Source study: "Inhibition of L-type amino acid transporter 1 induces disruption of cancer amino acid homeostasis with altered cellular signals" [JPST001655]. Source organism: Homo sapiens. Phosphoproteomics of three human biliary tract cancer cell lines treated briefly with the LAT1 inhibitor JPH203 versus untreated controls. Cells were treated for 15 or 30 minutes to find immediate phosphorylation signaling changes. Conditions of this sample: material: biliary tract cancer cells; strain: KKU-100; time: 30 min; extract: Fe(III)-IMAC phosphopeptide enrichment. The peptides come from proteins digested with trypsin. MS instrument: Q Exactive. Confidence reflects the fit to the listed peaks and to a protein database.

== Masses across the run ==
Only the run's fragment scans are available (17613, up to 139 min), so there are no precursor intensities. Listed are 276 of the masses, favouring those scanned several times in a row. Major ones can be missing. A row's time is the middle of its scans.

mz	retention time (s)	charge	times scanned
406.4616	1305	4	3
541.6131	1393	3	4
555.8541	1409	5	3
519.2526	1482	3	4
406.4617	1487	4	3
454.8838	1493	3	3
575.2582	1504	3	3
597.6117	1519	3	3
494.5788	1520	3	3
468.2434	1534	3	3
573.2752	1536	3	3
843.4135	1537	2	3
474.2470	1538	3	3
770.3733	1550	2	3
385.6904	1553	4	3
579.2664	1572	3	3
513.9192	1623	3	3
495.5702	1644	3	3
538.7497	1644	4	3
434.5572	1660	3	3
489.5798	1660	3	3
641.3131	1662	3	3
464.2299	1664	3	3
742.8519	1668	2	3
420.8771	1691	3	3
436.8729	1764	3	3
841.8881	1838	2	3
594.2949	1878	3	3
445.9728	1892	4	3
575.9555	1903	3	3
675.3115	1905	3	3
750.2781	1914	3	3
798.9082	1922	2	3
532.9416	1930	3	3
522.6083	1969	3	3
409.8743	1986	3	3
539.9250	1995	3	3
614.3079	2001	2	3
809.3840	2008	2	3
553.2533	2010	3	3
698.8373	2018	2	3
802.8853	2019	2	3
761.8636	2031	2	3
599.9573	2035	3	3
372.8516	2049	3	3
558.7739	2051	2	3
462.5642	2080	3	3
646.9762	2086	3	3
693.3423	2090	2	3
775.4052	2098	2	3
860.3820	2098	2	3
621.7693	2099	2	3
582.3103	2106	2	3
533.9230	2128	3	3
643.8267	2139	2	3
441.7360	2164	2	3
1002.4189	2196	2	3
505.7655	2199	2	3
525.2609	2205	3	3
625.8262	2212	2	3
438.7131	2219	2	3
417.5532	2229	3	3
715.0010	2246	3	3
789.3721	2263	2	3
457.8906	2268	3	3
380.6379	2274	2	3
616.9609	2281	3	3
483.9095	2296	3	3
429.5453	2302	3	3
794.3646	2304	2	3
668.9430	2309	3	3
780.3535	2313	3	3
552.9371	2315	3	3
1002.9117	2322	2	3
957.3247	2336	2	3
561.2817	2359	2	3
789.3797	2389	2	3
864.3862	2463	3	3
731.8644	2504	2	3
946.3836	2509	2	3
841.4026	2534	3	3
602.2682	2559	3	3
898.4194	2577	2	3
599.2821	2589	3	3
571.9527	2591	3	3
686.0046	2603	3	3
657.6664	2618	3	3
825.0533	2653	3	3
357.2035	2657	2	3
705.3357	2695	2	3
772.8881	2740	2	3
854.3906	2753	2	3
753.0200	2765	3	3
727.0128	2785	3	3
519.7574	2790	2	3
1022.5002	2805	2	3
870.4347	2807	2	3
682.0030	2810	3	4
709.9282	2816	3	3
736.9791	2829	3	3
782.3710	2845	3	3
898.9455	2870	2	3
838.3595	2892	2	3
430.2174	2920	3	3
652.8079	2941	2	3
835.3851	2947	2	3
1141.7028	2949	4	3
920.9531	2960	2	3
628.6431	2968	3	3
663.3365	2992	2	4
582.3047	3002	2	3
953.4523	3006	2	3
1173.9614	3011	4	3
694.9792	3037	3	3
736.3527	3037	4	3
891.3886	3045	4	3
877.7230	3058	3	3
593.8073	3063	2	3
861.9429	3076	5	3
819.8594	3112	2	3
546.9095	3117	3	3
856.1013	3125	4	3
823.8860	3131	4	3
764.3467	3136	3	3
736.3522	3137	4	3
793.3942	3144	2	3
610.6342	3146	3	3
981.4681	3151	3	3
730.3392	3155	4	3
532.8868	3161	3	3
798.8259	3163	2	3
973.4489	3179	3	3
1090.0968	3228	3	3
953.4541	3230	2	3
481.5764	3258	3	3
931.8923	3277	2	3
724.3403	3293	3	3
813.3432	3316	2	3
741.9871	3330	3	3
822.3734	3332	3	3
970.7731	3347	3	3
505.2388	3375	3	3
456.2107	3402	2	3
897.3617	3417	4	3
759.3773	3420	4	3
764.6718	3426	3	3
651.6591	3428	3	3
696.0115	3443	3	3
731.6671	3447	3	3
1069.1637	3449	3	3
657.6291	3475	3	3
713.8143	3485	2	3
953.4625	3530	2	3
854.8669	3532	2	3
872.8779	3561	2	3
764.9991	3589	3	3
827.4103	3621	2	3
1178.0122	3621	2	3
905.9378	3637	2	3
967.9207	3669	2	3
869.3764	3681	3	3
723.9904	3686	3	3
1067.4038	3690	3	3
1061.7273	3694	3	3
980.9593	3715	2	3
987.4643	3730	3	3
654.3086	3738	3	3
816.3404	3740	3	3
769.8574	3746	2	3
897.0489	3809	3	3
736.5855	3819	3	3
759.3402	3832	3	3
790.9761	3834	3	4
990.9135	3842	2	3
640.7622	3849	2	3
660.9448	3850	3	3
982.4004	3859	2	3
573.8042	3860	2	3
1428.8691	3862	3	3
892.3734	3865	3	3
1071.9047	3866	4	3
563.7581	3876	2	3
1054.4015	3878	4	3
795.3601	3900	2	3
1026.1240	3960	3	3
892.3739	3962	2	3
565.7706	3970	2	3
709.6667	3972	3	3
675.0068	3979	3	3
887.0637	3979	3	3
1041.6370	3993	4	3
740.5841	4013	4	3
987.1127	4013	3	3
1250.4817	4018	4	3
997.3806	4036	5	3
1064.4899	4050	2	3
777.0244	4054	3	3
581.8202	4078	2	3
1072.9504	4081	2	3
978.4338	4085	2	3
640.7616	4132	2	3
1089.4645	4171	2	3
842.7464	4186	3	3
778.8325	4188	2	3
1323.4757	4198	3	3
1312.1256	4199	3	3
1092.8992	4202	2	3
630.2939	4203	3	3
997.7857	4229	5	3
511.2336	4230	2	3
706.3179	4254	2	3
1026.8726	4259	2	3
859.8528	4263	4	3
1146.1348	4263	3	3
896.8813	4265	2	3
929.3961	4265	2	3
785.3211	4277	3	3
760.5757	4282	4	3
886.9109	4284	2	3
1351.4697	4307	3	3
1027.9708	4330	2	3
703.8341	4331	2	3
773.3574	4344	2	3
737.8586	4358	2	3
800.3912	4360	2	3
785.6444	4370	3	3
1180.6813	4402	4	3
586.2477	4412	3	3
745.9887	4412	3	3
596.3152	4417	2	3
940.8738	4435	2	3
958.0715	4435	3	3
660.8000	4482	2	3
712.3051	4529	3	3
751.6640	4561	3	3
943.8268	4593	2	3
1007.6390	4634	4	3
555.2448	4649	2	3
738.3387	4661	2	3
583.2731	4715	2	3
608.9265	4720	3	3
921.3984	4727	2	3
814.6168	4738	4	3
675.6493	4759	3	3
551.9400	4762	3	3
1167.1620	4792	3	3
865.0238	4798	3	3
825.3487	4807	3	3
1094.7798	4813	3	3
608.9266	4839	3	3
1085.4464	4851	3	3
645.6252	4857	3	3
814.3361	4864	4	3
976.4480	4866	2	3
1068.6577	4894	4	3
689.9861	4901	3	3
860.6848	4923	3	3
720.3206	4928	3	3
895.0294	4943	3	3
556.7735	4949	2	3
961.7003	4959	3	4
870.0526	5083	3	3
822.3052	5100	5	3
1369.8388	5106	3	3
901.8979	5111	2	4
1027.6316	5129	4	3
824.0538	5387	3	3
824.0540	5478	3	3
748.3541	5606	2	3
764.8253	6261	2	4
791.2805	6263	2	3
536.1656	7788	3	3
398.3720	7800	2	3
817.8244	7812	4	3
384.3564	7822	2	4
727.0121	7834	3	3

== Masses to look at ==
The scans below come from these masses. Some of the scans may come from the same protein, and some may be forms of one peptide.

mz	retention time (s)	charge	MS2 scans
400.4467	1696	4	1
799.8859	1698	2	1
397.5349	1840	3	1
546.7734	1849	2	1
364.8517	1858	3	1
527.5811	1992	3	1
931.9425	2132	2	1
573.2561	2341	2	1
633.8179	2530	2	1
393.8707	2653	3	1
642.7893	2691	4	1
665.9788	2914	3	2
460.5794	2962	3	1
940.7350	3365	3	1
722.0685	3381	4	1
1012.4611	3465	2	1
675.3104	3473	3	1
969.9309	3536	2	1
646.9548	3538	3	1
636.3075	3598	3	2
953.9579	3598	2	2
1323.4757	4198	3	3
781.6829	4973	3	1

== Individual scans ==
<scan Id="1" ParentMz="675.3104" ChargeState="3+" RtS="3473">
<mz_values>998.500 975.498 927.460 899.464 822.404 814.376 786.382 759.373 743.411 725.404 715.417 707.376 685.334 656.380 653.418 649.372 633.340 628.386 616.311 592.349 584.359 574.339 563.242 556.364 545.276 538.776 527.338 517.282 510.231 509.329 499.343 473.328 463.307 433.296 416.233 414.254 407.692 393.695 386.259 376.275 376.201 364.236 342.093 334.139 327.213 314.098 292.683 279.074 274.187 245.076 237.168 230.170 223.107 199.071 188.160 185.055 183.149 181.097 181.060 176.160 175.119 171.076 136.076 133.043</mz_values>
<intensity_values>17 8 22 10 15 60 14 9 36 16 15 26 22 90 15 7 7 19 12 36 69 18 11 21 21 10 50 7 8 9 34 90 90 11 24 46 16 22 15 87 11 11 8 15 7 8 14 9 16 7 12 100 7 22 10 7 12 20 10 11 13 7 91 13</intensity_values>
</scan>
Matches: {"[TMT6plex]-PSIESYS[Phospho]EDDESK[TMT6plex]": "90%"}
Protein: Adenomatous polyposis coli protein (APC, P25054)
Peak annotations: 136.076 imm Y, 230.170 tag ion, 245.076 internal-ED, 376.275 y1, 386.259 a2, 414.254 b2, 463.307 y2, 499.343 a3, 509.329 b3-H2O, 527.338 b3, 574.339 y3-H2O, 592.349 y3, 628.386 a4, 656.380 b4, 707.376 y4, 715.417 a5, 725.404 b5-H2O, 743.411 b5, 822.404 y5, 975.498 b7-H3PO4

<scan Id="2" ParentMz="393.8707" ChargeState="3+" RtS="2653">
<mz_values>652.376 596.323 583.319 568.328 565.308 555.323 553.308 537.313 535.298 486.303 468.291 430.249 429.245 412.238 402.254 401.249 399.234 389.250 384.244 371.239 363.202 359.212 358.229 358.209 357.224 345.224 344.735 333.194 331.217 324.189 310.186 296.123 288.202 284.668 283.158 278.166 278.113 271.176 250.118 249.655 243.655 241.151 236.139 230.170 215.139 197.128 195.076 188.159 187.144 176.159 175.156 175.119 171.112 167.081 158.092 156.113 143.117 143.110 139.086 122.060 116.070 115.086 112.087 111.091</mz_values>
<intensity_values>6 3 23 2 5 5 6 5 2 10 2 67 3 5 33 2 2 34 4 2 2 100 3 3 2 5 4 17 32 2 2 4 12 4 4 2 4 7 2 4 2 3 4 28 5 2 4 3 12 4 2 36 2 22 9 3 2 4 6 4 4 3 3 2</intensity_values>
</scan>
Matches: {"[TMT6plex]-EAPS[Phospho]PTLR": "99%"}
Protein: Adenomatous polyposis coli protein (APC, P25054)
Peak annotations: 112.087 imm R-NH3, 158.092 y1-NH3, 175.119 y1, 187.144 internal-TL-CO, 197.128 internal-TL-H2O, 215.139 internal-TL, 230.170 tag ion, 243.655 y4++, 271.176 y2-NH3, 278.166 y5-H3PO4++, 288.202 y2, 331.217 a1, 359.212 b1, 371.239 y3-H2O, 389.250 y3, 402.254 a2, 412.238 b2-H2O, 430.249 b2, 468.291 y4-H2O, 486.303 y4, 555.323 y5-H3PO4, 596.323 b4-H3PO4, 652.376 y6-H3PO4

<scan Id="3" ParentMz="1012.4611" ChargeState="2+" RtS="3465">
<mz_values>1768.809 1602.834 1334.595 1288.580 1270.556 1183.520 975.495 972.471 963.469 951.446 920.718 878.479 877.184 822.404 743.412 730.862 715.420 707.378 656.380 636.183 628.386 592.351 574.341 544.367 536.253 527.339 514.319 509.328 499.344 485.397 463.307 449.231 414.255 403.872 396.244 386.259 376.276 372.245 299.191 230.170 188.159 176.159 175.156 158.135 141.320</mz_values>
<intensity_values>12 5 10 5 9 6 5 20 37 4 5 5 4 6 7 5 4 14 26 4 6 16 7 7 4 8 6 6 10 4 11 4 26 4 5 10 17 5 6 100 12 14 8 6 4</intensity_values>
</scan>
The same neutral mass as scan 1, in a different charge state and at about the same time. The peaks in common include scan 1's b3, b4, b5, y1, y2, y3, y4 and y5.
Matches: {"[TMT6plex]-PSIESYS[Phospho]EDDESK[TMT6plex]": "98%"}
Protein: Adenomatous polyposis coli protein (APC, P25054)
Peak annotations: 230.170 tag ion, 376.276 y1, 386.259 a2, 396.244 b2-H2O, 414.255 b2, 463.307 y2, 499.344 a3, 509.328 b3-H2O, 527.339 b3, 574.341 y3-H2O, 592.351 y3, 628.386 a4, 656.380 b4, 707.378 y4, 715.420 a5, 743.412 b5, 822.404 y5, 951.446 y6, 963.469 precursor-H3PO4++, 975.495 b7-H3PO4, 1183.520 y8-H3PO4, 1270.556 y9-H3PO4, 1334.595 b10-H3PO4

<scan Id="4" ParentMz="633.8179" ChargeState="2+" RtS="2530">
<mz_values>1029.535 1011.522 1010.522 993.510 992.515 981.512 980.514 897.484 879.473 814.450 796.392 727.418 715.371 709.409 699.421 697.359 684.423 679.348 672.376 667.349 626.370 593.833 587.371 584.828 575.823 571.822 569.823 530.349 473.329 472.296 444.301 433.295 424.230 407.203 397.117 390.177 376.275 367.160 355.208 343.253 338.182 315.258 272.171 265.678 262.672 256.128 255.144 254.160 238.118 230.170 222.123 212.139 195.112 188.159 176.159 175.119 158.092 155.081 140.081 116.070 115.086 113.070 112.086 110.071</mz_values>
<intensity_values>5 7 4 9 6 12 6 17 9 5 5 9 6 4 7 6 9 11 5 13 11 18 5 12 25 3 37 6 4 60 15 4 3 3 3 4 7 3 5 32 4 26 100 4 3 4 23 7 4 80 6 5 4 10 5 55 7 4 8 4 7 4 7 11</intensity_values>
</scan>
Matches: {"[TMT6plex]-IEPGTST[Phospho]PR": "99%"}
Protein: Ras-specific guanine nucleotide-releasing factor RalGPS2 (RALGPS2, Q86X27)
Peak annotations: 112.086 imm R-NH3, 155.081 internal-PG, 158.092 y1-NH3, 175.119 y1, 230.170 tag ion, 238.118 internal-PGT-H2O, 254.160 y2-H2O, 255.144 y2-NH3, 256.128 internal-PGT, 272.171 y2, 315.258 a1, 343.253 b1, 355.208 y3-H3PO4, 444.301 a2, 472.296 b2, 584.828 precursor-H3PO4++, 626.370 b4, 697.359 y7-H3PO4, 699.421 a5, 709.409 b5-H2O, 727.418 b5, 814.450 b6, 897.484 b7-H3PO4

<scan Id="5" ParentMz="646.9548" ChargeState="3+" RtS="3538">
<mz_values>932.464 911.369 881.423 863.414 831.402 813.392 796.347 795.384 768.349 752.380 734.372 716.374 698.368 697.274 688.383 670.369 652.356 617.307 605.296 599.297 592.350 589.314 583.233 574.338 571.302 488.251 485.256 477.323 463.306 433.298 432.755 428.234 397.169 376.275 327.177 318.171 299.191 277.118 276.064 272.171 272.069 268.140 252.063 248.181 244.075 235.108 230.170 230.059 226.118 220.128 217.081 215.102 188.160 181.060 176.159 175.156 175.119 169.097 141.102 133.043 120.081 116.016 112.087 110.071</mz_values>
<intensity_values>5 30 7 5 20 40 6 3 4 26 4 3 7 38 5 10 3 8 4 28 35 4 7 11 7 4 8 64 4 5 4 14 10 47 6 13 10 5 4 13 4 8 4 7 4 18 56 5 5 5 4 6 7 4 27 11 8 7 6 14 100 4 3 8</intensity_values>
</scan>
Matches: {"[TMT6plex]-S[Phospho]EGNVDFEC[Carbamidomethyl]DTK[TMT6plex]": "99%"}
Protein: Deoxynucleotidyltransferase terminal-interacting protein 2 (DNTTIP2, Q5QJE6)
Peak annotations: 120.081 imm F, 133.043 imm C(cam), 215.102 internal-VD, 217.081 internal-DT, 230.170 tag ion, 276.064 internal-C[Carbamidomethyl]D, 277.118 internal-FE, 376.275 y1, 397.169 b1, 428.234 b2-H3PO4, 477.323 y2, 485.256 b3-H3PO4, 574.338 y3-H2O, 583.233 b3, 592.350 y3, 599.297 b4-H3PO4, 697.274 b4, 698.368 b5-H3PO4, 734.372 y4-H2O, 752.380 y4, 768.349 a5, 796.347 b5, 813.392 b6-H3PO4, 863.414 y5-H2O, 881.423 y5, 911.369 b6

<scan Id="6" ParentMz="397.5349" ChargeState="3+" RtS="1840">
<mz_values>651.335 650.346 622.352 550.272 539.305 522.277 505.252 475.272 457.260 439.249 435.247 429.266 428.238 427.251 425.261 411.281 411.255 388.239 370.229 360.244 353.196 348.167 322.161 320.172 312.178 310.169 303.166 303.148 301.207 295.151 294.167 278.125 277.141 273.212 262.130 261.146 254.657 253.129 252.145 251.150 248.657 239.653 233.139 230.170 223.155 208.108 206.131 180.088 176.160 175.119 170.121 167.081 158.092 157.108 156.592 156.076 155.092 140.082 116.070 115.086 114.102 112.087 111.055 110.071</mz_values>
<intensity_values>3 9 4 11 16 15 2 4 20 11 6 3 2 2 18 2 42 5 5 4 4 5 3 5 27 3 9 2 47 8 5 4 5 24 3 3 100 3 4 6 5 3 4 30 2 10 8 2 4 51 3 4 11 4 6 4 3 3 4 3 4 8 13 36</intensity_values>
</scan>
Matches: {"[TMT6plex]-ASS[Phospho]PNLHR": "98%"}
Protein: Serine/threonine-protein kinase Nek3 (NEK3, P51956)
Peak annotations: 110.071 imm H, 112.087 imm R-NH3, 156.592 y2++, 157.108 y1-H2O, 158.092 y1-NH3, 175.119 y1, 223.155 internal-LH-CO, 230.170 tag ion, 251.150 internal-LH, 273.212 a1, 294.167 y2-H2O, 295.151 y2-NH3, 301.207 b1, 310.169 y5-NH3++, 312.178 y2, 353.196 y6-H3PO4++, 360.244 a2, 370.229 b2-H2O, 388.239 b2, 425.261 y3, 457.260 b3-H3PO4, 522.277 y4-NH3, 539.305 y4

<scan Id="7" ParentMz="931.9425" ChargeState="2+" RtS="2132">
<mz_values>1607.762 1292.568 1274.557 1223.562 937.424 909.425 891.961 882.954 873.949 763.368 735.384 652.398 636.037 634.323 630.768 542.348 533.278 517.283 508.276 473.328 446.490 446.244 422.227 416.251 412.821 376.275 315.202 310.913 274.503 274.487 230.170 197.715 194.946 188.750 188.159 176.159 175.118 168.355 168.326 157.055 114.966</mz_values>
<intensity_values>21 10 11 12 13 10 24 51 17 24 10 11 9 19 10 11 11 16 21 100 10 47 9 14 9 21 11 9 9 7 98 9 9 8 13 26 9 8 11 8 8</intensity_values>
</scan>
Matches: {"[TMT6plex]-TDSTESSGTQS[Phospho]PK[TMT6plex]": "98%"}
Protein: Adenomatous polyposis coli protein (APC, P25054)
Peak annotations: 230.170 tag ion, 376.275 y1, 446.244 b2, 473.328 y2, 533.278 b3, 542.348 y3-H3PO4, 634.323 b4, 763.368 b5, 882.954 precursor-H3PO4++, 909.425 y6-NH3, 937.424 b7, 1223.562 b10, 1292.568 b11-H3PO4

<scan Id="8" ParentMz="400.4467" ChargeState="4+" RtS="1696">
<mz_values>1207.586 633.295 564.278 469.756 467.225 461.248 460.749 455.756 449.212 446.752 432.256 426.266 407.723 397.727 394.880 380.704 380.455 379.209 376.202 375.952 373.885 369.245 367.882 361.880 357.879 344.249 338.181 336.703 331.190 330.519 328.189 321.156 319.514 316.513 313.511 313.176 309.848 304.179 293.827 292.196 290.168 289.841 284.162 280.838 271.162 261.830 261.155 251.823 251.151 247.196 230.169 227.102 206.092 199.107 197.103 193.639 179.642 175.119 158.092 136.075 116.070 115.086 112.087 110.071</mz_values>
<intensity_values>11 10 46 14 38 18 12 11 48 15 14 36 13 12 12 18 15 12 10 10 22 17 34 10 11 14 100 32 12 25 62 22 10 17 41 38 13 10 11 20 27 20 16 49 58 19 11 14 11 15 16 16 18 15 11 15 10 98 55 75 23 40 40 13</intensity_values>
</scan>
Matches: {"[TMT6plex]-RGPDRGS[Phospho]PEYR": "99%"}
Protein: CCAAT/enhancer-binding protein delta (CEBPD, P49716)
Peak annotations: 112.087 imm R-NH3, 136.075 imm Y, 158.092 y1-NH3, 175.119 y1, 193.639 b1++, 199.107 internal-PE-CO, 227.102 internal-PE, 230.169 tag ion, 271.162 b5+++, 290.168 b6+++, 321.156 y2-NH3, 328.189 b4++, 338.181 y2, 375.952 precursor-H3PO4++++, 376.202 precursor-H3PO4++++ 13C, 397.727 b5-NH3++, 426.266 b2-NH3, 449.212 y3-H2O, 467.225 y3, 564.278 y4, 633.295 y5-H3PO4

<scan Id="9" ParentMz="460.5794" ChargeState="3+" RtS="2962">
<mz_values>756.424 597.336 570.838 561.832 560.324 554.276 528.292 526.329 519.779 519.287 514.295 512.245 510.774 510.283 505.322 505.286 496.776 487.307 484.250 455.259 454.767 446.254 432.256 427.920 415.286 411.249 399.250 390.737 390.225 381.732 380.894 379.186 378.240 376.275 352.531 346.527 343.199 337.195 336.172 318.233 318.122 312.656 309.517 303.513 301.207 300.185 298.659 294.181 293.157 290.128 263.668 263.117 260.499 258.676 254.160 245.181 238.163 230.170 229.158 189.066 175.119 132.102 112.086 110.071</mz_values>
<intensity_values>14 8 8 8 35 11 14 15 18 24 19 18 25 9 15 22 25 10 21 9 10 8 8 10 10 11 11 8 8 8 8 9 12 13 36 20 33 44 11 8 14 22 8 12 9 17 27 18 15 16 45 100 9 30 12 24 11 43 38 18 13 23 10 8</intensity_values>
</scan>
Matches: {"[TMT6plex]-ARS[Phospho]PREEIL": "99%"}
Protein: Dyslexia-associated protein KIAA0319-like protein (KIAA0319L, Q8IZA0)
Peak annotations: 112.086 imm R-NH3, 132.102 y1, 229.158 b2++, 230.170 tag ion, 263.668 b3-H3PO4++, 301.207 b1, 312.656 b3++, 427.920 precursor-H3PO4+++, 454.767 b6-H3PO4++, 519.287 b7-H3PO4++, 526.329 b3-H3PO4, 756.424 y6

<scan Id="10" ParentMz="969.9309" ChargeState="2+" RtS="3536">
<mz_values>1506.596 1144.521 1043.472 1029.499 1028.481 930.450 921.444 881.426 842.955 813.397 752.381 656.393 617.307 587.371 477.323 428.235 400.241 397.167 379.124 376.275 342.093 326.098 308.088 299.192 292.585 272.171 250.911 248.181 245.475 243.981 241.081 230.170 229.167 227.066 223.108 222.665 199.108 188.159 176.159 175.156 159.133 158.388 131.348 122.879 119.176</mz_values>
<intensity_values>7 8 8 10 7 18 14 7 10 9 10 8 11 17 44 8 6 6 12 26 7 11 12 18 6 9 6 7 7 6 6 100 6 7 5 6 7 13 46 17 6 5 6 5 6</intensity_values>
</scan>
Same neutral mass as scan 5, at another charge and at about the same time. The peaks in common include that scan's b1, y1, y2, y4 and y5.
Matches: {"[TMT6plex]-S[Phospho]EGNVDFEC[Carbamidomethyl]DTK[TMT6plex]": "99%"}
Protein: Deoxynucleotidyltransferase terminal-interacting protein 2 (DNTTIP2, Q5QJE6)
Peak annotations: 230.170 tag ion, 376.275 y1, 397.167 b1, 428.235 b2-H3PO4, 477.323 y2, 752.381 y4, 813.397 b6-H3PO4, 881.426 y5, 1028.481 y6

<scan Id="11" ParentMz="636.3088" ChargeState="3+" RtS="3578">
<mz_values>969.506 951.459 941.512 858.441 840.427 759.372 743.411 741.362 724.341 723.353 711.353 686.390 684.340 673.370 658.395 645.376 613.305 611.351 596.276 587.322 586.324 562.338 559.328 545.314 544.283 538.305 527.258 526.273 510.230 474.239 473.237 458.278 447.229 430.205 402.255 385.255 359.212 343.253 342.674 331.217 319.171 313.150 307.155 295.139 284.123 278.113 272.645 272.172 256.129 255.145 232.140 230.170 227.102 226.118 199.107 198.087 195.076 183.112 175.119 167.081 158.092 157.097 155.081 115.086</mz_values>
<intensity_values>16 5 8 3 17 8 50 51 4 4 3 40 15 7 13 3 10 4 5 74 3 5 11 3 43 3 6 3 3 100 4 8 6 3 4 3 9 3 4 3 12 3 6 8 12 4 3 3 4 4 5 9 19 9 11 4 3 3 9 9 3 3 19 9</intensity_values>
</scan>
Matches: {"[TMT6plex]-EDLVGPEVGAS[Phospho]PQSGR": "99%"}
Protein: Ras-specific guanine nucleotide-releasing factor RalGPS2 (RALGPS2, Q86X27)
Peak annotations: 155.081 internal-GP, 157.097 internal-VG, 158.092 y1-NH3, 175.119 y1, 199.107 internal-PE-CO, 226.118 internal-PQ, 227.102 internal-PE, 230.170 tag ion, 232.140 y2, 272.645 y5++, 284.123 internal-GPE, 295.139 internal-PQS-H2O, 307.155 y6-H3PO4++, 313.150 internal-PQS, 319.171 y3, 331.217 a1, 342.674 y7-H3PO4++, 359.212 b1, 430.205 y4-NH3, 447.229 y4, 474.239 b2, 526.273 y5-H2O, 527.258 y5-NH3, 544.283 y5, 559.328 a3, 587.322 b3, 613.305 y6-H3PO4, 658.395 a4, 684.340 y7-H3PO4, 686.390 b4, 741.362 y8-H3PO4, 743.411 b5, 840.427 y9-H3PO4, 941.512 a7, 969.506 b7

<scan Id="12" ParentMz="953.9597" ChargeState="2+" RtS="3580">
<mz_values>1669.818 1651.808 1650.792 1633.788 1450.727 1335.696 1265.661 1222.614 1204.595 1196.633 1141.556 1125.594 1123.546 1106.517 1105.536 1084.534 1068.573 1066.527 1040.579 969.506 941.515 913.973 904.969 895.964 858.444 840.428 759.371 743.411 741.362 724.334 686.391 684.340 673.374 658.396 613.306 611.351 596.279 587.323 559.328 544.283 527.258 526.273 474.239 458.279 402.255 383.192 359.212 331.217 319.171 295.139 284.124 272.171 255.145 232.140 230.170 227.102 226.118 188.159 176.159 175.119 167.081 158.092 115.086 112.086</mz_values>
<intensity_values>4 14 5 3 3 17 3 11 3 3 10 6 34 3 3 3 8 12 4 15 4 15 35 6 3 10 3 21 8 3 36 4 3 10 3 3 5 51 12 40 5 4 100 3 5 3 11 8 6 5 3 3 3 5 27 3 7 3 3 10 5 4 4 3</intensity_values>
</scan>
The same neutral mass as scan 11, at another charge and at about the same time. The peaks in common include scan 11's b3, b4, b5, b7, y1, y2, y3 and y5.
Matches: {"[TMT6plex]-EDLVGPEVGAS[Phospho]PQSGR": "99%"}
Protein: Ras-specific guanine nucleotide-releasing factor RalGPS2 (RALGPS2, Q86X27)
Peak annotations: 112.086 imm R-NH3, 158.092 y1-NH3, 175.119 y1, 226.118 internal-PQ, 227.102 internal-PE, 230.170 tag ion, 232.140 y2, 284.124 internal-GPE, 319.171 y3, 331.217 a1, 359.212 b1, 383.192 internal-VGPE, 474.239 b2, 526.273 y5-H2O, 527.258 y5-NH3, 544.283 y5, 559.328 a3, 587.323 b3, 613.306 y6-H3PO4, 658.396 a4, 684.340 y7-H3PO4, 686.391 b4, 741.362 y8-H3PO4, 743.411 b5, 840.428 y9-H3PO4, 904.969 precursor-H3PO4++, 941.515 a7, 969.506 b7, 1040.579 a8, 1066.527 y11-H3PO4, 1068.573 b8, 1123.546 y12-H3PO4, 1125.594 b9, 1196.633 b10, 1222.614 y13-H3PO4, 1265.661 b11-H3PO4, 1335.696 y14-H3PO4, 1450.727 y15-H3PO4

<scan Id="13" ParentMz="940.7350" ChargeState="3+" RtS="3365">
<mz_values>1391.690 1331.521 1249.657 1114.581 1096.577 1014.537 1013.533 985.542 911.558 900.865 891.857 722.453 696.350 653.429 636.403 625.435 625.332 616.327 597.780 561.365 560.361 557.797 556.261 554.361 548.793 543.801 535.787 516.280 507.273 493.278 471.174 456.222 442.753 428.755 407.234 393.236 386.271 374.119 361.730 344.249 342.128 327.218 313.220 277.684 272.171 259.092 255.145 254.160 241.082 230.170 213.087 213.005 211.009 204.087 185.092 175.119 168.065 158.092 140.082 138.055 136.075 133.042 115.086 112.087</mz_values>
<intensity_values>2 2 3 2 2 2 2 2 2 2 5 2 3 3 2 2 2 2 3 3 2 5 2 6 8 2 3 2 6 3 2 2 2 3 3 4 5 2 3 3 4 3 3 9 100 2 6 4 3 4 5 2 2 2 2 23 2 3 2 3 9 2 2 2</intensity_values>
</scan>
Matches: {"[TMT6plex]-RVS[Phospho]VC[Carbamidomethyl]AETYNPDEEEEDTDPR": "99%"}
Protein: cAMP-dependent protein kinase type II-alpha regulatory subunit (PRKAR2A, P13861)
Peak annotations: 112.087 imm R-NH3, 133.042 imm C(cam), 136.075 imm Y, 158.092 y1-NH3, 175.119 y1, 185.092 internal-PD-CO, 213.087 internal-PD, 230.170 tag ion, 241.082 internal-EE-H2O, 254.160 y2-H2O, 255.145 y2-NH3, 259.092 internal-EE, 272.171 y2, 277.684 b3-H3PO4++, 327.218 b4-H3PO4++, 342.128 internal-PDE, 374.119 internal-DEE, 386.271 b1, 407.234 b5-H3PO4++, 442.753 b6-H3PO4++, 456.222 b5++, 471.174 internal-PDEE, 507.273 b7-H3PO4++, 554.361 b3-H3PO4, 556.261 b7++, 557.797 b8-H3PO4++, 597.780 b8-H2O++, 653.429 b4-H3PO4, 696.350 b10-H3PO4++, 1013.533 b7-H3PO4, 1014.537 b7-H3PO4 13C, 1114.581 b8-H3PO4, 1331.521 y11, 1391.690 b10-H3PO4

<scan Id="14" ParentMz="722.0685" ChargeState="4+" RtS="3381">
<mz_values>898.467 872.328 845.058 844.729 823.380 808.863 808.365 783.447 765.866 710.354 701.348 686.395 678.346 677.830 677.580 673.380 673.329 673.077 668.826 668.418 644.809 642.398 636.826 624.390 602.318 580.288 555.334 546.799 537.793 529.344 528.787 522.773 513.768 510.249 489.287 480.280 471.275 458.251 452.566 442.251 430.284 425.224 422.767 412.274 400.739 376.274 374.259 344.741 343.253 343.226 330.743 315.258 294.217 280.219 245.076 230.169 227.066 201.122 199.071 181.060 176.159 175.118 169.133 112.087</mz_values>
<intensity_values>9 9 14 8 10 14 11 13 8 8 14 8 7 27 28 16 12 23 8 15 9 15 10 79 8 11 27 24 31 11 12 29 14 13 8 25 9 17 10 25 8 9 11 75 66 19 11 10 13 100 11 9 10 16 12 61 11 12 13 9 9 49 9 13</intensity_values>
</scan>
Matches: none found

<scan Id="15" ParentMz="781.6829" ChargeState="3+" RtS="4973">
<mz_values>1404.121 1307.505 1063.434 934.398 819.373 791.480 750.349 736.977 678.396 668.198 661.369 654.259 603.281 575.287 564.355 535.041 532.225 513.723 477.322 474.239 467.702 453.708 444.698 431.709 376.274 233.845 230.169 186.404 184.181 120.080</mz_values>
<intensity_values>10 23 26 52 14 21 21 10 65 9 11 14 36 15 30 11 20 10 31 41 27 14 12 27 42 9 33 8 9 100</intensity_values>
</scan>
Matches: {"[TMT6plex]-EDEFS[Phospho]DEEDFLNSTK[TMT6plex]": "99%"}
Protein: Deoxynucleotidyltransferase terminal-interacting protein 2 (DNTTIP2, Q5QJE6)
Peak annotations: 120.080 imm F, 230.169 tag ion, 376.274 y1, 474.239 b2, 477.322 y2, 564.355 y3, 575.287 a3, 603.281 b3, 661.369 y4-NH3, 678.396 y4, 750.349 b4, 791.480 y5, 819.373 b5-H3PO4, 934.398 b6-H3PO4, 1063.434 b7-H3PO4, 1307.505 b9-H3PO4

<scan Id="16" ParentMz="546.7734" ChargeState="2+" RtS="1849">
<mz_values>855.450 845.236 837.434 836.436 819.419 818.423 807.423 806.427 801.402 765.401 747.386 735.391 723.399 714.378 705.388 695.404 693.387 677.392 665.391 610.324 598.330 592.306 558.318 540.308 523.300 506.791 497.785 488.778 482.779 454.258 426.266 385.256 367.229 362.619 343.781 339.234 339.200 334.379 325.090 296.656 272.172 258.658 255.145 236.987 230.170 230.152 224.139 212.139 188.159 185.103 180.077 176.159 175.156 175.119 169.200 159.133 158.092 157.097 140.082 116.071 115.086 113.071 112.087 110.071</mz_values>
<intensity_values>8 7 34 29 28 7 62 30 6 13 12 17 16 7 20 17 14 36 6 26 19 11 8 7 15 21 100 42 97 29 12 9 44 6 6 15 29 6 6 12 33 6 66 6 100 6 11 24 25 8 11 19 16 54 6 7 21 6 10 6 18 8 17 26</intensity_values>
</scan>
Matches: {"[TMT6plex]-HSS[Phospho]SLPR": "45%", "[TMT6plex]-HSSS[Phospho]LPR": "45%", "[TMT6plex]-HS[Phospho]SSLPR": "5%"}
These differ only in where the modification sits.
Protein: Adenomatous polyposis coli protein (APC, P25054)
Peak annotations under the best match: 110.071 imm H, 112.087 imm R-NH3, 158.092 y1-NH3, 175.119 y1, 230.170 tag ion, 255.145 y2-NH3, 272.172 y2, 339.234 a1, 367.229 b1, 385.256 y3, 426.266 a2, 454.258 b2, 497.785 precursor-H3PO4++, 723.399 b5-H3PO4

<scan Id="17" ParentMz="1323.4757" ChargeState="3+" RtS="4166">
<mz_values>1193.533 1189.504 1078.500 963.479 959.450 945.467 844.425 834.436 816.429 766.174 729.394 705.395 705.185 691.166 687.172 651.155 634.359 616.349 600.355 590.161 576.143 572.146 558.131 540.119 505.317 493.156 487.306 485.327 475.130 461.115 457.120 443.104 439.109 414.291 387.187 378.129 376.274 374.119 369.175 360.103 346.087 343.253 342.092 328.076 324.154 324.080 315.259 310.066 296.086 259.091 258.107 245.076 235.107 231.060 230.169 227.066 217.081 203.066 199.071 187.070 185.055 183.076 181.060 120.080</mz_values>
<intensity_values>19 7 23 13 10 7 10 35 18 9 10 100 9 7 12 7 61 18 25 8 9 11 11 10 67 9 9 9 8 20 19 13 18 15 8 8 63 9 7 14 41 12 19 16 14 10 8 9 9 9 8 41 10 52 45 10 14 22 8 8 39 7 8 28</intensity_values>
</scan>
Matches: not identified

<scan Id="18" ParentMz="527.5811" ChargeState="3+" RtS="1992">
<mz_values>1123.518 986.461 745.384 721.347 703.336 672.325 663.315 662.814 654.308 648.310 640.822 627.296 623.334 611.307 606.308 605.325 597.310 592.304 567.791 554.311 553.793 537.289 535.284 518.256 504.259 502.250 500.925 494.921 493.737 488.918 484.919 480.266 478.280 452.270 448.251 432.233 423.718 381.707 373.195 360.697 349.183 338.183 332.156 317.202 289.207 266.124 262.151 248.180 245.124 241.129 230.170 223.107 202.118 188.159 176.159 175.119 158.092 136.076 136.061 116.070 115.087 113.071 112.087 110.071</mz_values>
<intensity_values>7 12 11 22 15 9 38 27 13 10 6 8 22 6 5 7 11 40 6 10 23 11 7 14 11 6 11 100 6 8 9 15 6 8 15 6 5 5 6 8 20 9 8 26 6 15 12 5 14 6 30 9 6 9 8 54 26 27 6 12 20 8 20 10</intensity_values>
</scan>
Matches: {"[TMT6plex]-SYGS[Phospho]REGSVSSR": "99%"}
Protein: Adenomatous polyposis coli protein (APC, P25054)
Peak annotations: 112.087 imm R-NH3, 136.076 imm Y, 158.092 y1-NH3, 175.119 y1, 230.170 tag ion, 245.124 y2-NH3, 262.151 y2, 289.207 a1, 317.202 b1, 332.156 y3-NH3, 349.183 y3, 381.707 b5-H3PO4++, 448.251 y4, 452.270 a2, 480.266 b2, 494.921 precursor-H3PO4+++, 502.250 y10-H3PO4++, 518.256 y5-NH3, 535.284 y5, 537.289 b3, 567.791 b9-H3PO4++, 592.304 y6, 606.308 b4-H3PO4, 611.307 b10-H3PO4++, 703.336 y7-H2O, 721.347 y7

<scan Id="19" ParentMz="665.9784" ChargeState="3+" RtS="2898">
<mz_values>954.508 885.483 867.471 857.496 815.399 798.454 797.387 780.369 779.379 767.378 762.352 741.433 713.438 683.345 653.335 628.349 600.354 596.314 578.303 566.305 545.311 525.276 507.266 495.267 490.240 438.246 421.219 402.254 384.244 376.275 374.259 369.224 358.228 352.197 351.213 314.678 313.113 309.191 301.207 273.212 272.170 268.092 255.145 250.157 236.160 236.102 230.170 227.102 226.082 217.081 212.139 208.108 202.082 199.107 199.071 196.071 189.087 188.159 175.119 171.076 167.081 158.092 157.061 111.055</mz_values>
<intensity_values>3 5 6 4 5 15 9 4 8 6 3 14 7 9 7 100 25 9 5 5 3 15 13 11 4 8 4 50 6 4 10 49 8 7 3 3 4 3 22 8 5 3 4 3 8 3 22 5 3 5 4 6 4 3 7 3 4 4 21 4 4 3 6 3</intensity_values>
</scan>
Matches: {"[TMT6plex]-ATPELGSSENSASS[Phospho]PPR": "98%"}
Protein: Fanconi anemia group J protein (BRIP1, Q9BX63)
Peak annotations: 158.092 y1-NH3, 175.119 y1, 189.087 internal-SE-CO, 199.071 internal-SE-H2O, 199.107 internal-TP, 202.082 internal-NS, 217.081 internal-SE, 227.102 internal-PE, 230.170 tag ion, 255.145 y2-NH3, 272.170 y2, 273.212 a1, 301.207 b1, 351.213 y3-H2O, 352.197 y3-NH3, 369.224 y3, 374.259 a2, 384.244 b2-H2O, 402.254 b2, 438.246 y4-H3PO4, 525.276 y5-H3PO4, 596.314 y6-H3PO4, 600.354 a4, 628.349 b4, 683.345 y7-H3PO4, 713.438 a5, 741.433 b5, 797.387 y8-H3PO4, 798.454 b6, 857.496 a7, 867.471 b7-H2O, 885.483 b7, 954.508 b8-H2O

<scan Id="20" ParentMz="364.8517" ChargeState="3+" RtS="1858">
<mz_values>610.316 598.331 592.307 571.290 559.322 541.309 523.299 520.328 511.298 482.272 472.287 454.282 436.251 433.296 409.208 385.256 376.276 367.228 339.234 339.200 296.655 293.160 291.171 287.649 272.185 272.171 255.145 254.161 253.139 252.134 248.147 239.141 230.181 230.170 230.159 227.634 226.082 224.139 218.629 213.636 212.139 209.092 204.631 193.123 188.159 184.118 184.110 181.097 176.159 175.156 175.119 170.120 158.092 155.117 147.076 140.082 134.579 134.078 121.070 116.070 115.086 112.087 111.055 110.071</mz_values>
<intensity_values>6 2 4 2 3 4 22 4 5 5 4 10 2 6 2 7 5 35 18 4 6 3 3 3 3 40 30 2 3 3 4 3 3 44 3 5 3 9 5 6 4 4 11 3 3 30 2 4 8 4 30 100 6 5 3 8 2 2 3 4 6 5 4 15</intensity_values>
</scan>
Matches: {"[TMT6plex]-HS[Phospho]SSLPR": "80%", "[TMT6plex]-HSS[Phospho]SLPR": "20%"}
These differ only in where the modification sits.
Protein: Adenomatous polyposis coli protein (APC, P25054)
Peak annotations under the best match: 110.071 imm H, 112.087 imm R-NH3, 158.092 y1-NH3, 175.119 y1, 184.118 b1++, 218.629 b2-H3PO4++, 230.170 tag ion, 254.161 y2-H2O, 255.145 y2-NH3, 272.171 y2, 339.234 a1, 367.228 b1, 385.256 y3, 436.251 b2-H3PO4, 472.287 y4, 541.309 y5-H2O, 559.322 y5, 610.316 b4-H3PO4

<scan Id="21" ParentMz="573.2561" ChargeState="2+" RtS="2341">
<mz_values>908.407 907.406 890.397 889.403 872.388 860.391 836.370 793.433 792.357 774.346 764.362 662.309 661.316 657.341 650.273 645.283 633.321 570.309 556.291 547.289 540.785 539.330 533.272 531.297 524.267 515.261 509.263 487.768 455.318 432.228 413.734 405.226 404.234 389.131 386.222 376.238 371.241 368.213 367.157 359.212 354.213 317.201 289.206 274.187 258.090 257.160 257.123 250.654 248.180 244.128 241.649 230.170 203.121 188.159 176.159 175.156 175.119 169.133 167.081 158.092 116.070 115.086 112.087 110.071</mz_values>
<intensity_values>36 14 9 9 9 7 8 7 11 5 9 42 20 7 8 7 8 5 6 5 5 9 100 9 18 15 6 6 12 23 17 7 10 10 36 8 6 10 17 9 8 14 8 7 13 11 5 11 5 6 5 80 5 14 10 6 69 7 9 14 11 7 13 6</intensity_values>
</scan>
Matches: {"[TMT6plex]-SS[Phospho]PC[Carbamidomethyl]MVR": "99%"}
Protein: E3 ubiquitin-protein ligase CBL-B (CBLB, Q13191)
Peak annotations: 112.087 imm R-NH3, 158.092 y1-NH3, 175.119 y1, 230.170 tag ion, 257.160 y2-NH3, 274.187 y2, 289.206 a1, 317.201 b1, 386.222 b2-H3PO4, 389.131 internal-PC[Carbamidomethyl]M, 405.226 y3, 524.267 precursor-H3PO4++, 645.283 y5-NH3, 662.309 y5, 774.346 b5-H3PO4

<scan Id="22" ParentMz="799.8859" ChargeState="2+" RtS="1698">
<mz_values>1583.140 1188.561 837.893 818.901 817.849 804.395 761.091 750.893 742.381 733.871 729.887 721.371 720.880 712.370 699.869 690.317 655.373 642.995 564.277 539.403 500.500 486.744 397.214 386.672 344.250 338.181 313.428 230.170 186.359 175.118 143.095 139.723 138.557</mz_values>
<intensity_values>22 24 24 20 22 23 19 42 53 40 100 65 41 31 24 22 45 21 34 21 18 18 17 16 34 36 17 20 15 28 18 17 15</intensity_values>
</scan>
Same neutral mass as scan 8, at another charge and at about the same time. The peaks in common include that scan's y1, y2 and y4.
Matches: {"[TMT6plex]-RGPDRGS[Phospho]PEYR": "99%"}
Protein: CCAAT/enhancer-binding protein delta (CEBPD, P49716)
Peak annotations: 175.118 y1, 230.170 tag ion, 338.181 y2, 564.277 y4, 655.373 b4, 690.317 y6-H3PO4, 750.893 precursor-H3PO4++

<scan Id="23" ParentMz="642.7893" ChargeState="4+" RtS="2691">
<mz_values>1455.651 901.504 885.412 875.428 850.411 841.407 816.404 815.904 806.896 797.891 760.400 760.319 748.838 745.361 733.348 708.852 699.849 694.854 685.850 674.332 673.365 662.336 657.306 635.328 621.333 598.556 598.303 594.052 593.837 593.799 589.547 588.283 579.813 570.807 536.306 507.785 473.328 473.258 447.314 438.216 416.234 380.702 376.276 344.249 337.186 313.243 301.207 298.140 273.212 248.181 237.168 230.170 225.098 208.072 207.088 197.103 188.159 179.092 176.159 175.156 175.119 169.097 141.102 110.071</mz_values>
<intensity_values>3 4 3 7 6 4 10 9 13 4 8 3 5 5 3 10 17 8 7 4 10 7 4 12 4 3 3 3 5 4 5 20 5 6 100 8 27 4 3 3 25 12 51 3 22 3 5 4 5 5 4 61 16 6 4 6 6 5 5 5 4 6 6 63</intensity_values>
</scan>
Matches: {"[TMT6plex]-ADGDS[Phospho]K[TMT6plex]GS[Phospho]EEVDSHC[Carbamidomethyl]K[TMT6plex]": "99%"}
Protein: Ribosomal biogenesis protein LAS1L (LAS1L, Q9Y4W2)
Peak annotations: 110.071 imm H, 197.103 internal-SH-CO, 207.088 internal-SH-H2O, 225.098 internal-SH, 230.170 tag ion, 273.212 a1, 301.207 b1, 337.186 y3++, 376.276 y1, 380.702 y4++, 416.234 b2, 438.216 y5++, 473.258 b3, 507.785 b6-H3PO4++, 536.306 y2, 588.283 b4, 657.306 b5-H3PO4, 673.365 y3, 748.838 b10-H3PO4++, 760.400 y4, 875.428 y5

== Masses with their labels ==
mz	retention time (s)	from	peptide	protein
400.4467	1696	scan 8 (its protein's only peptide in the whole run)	[TMT6plex]-RGPDRGS[Phospho]PEYR	CEBPD (rests on one peptide)
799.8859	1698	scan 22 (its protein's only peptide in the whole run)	[TMT6plex]-RGPDRGS[Phospho]PEYR	CEBPD (rests on one peptide)
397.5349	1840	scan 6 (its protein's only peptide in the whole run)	[TMT6plex]-ASS[Phospho]PNLHR	NEK3 (rests on one peptide)
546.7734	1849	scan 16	[TMT6plex]-HSS[Phospho]SLPR (site uncertain)	APC
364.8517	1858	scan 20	[TMT6plex]-HS[Phospho]SSLPR (site uncertain)	APC
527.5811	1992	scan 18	[TMT6plex]-SYGS[Phospho]REGSVSSR	APC
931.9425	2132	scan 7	[TMT6plex]-TDSTESSGTQS[Phospho]PK[TMT6plex]	APC
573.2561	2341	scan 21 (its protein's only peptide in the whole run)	[TMT6plex]-SS[Phospho]PC[Carbamidomethyl]MVR	CBLB (rests on one peptide)
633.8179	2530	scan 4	[TMT6plex]-IEPGTST[Phospho]PR	RALGPS2
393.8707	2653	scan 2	[TMT6plex]-EAPS[Phospho]PTLR	APC
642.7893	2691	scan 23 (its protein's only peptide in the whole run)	[TMT6plex]-ADGDS[Phospho]K[TMT6plex]GS[Phospho]EEVDSHC[Carbamidomethyl]K[TMT6plex]	LAS1L (rests on one peptide)
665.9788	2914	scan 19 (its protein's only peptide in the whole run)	[TMT6plex]-ATPELGSSENSASS[Phospho]PPR	BRIP1 (rests on one peptide)
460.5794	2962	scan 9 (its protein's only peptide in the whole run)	[TMT6plex]-ARS[Phospho]PREEIL	KIAA0319L (rests on one peptide)
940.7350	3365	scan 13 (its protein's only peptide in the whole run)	[TMT6plex]-RVS[Phospho]VC[Carbamidomethyl]AETYNPDEEEEDTDPR	PRKAR2A (rests on one peptide)
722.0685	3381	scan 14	unknown	-
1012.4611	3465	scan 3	[TMT6plex]-PSIESYS[Phospho]EDDESK[TMT6plex]	APC
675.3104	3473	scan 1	[TMT6plex]-PSIESYS[Phospho]EDDESK[TMT6plex]	APC
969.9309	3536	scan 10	[TMT6plex]-S[Phospho]EGNVDFEC[Carbamidomethyl]DTK[TMT6plex]	DNTTIP2
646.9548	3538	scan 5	[TMT6plex]-S[Phospho]EGNVDFEC[Carbamidomethyl]DTK[TMT6plex]	DNTTIP2
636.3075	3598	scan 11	[TMT6plex]-EDLVGPEVGAS[Phospho]PQSGR	RALGPS2
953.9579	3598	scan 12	[TMT6plex]-EDLVGPEVGAS[Phospho]PQSGR	RALGPS2
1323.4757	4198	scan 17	unknown	-
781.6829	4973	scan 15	[TMT6plex]-EDEFS[Phospho]DEEDFLNSTK[TMT6plex]	DNTTIP2

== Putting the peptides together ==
- Scans 1, 2, 3, 7, 16, 18 and 20: 5 peptides of Adenomatous polyposis coli protein (APC, P25054). These scans cover residues 95-106, 981-993, 2446-2453, 2554-2560 and 2820-2832 of its 2843 residues.
- Scans 4, 11 and 12: 2 peptides of Ras-specific guanine nucleotide-releasing factor RalGPS2 (RALGPS2, Q86X27). These scans cover residues 284-292 and 298-313 of its 583 residues.
- Scans 5, 10 and 15: 2 peptides of Deoxynucleotidyltransferase terminal-interacting protein 2 (DNTTIP2, Q5QJE6). These scans cover residues 414-425 and 539-553 of its 756 residues.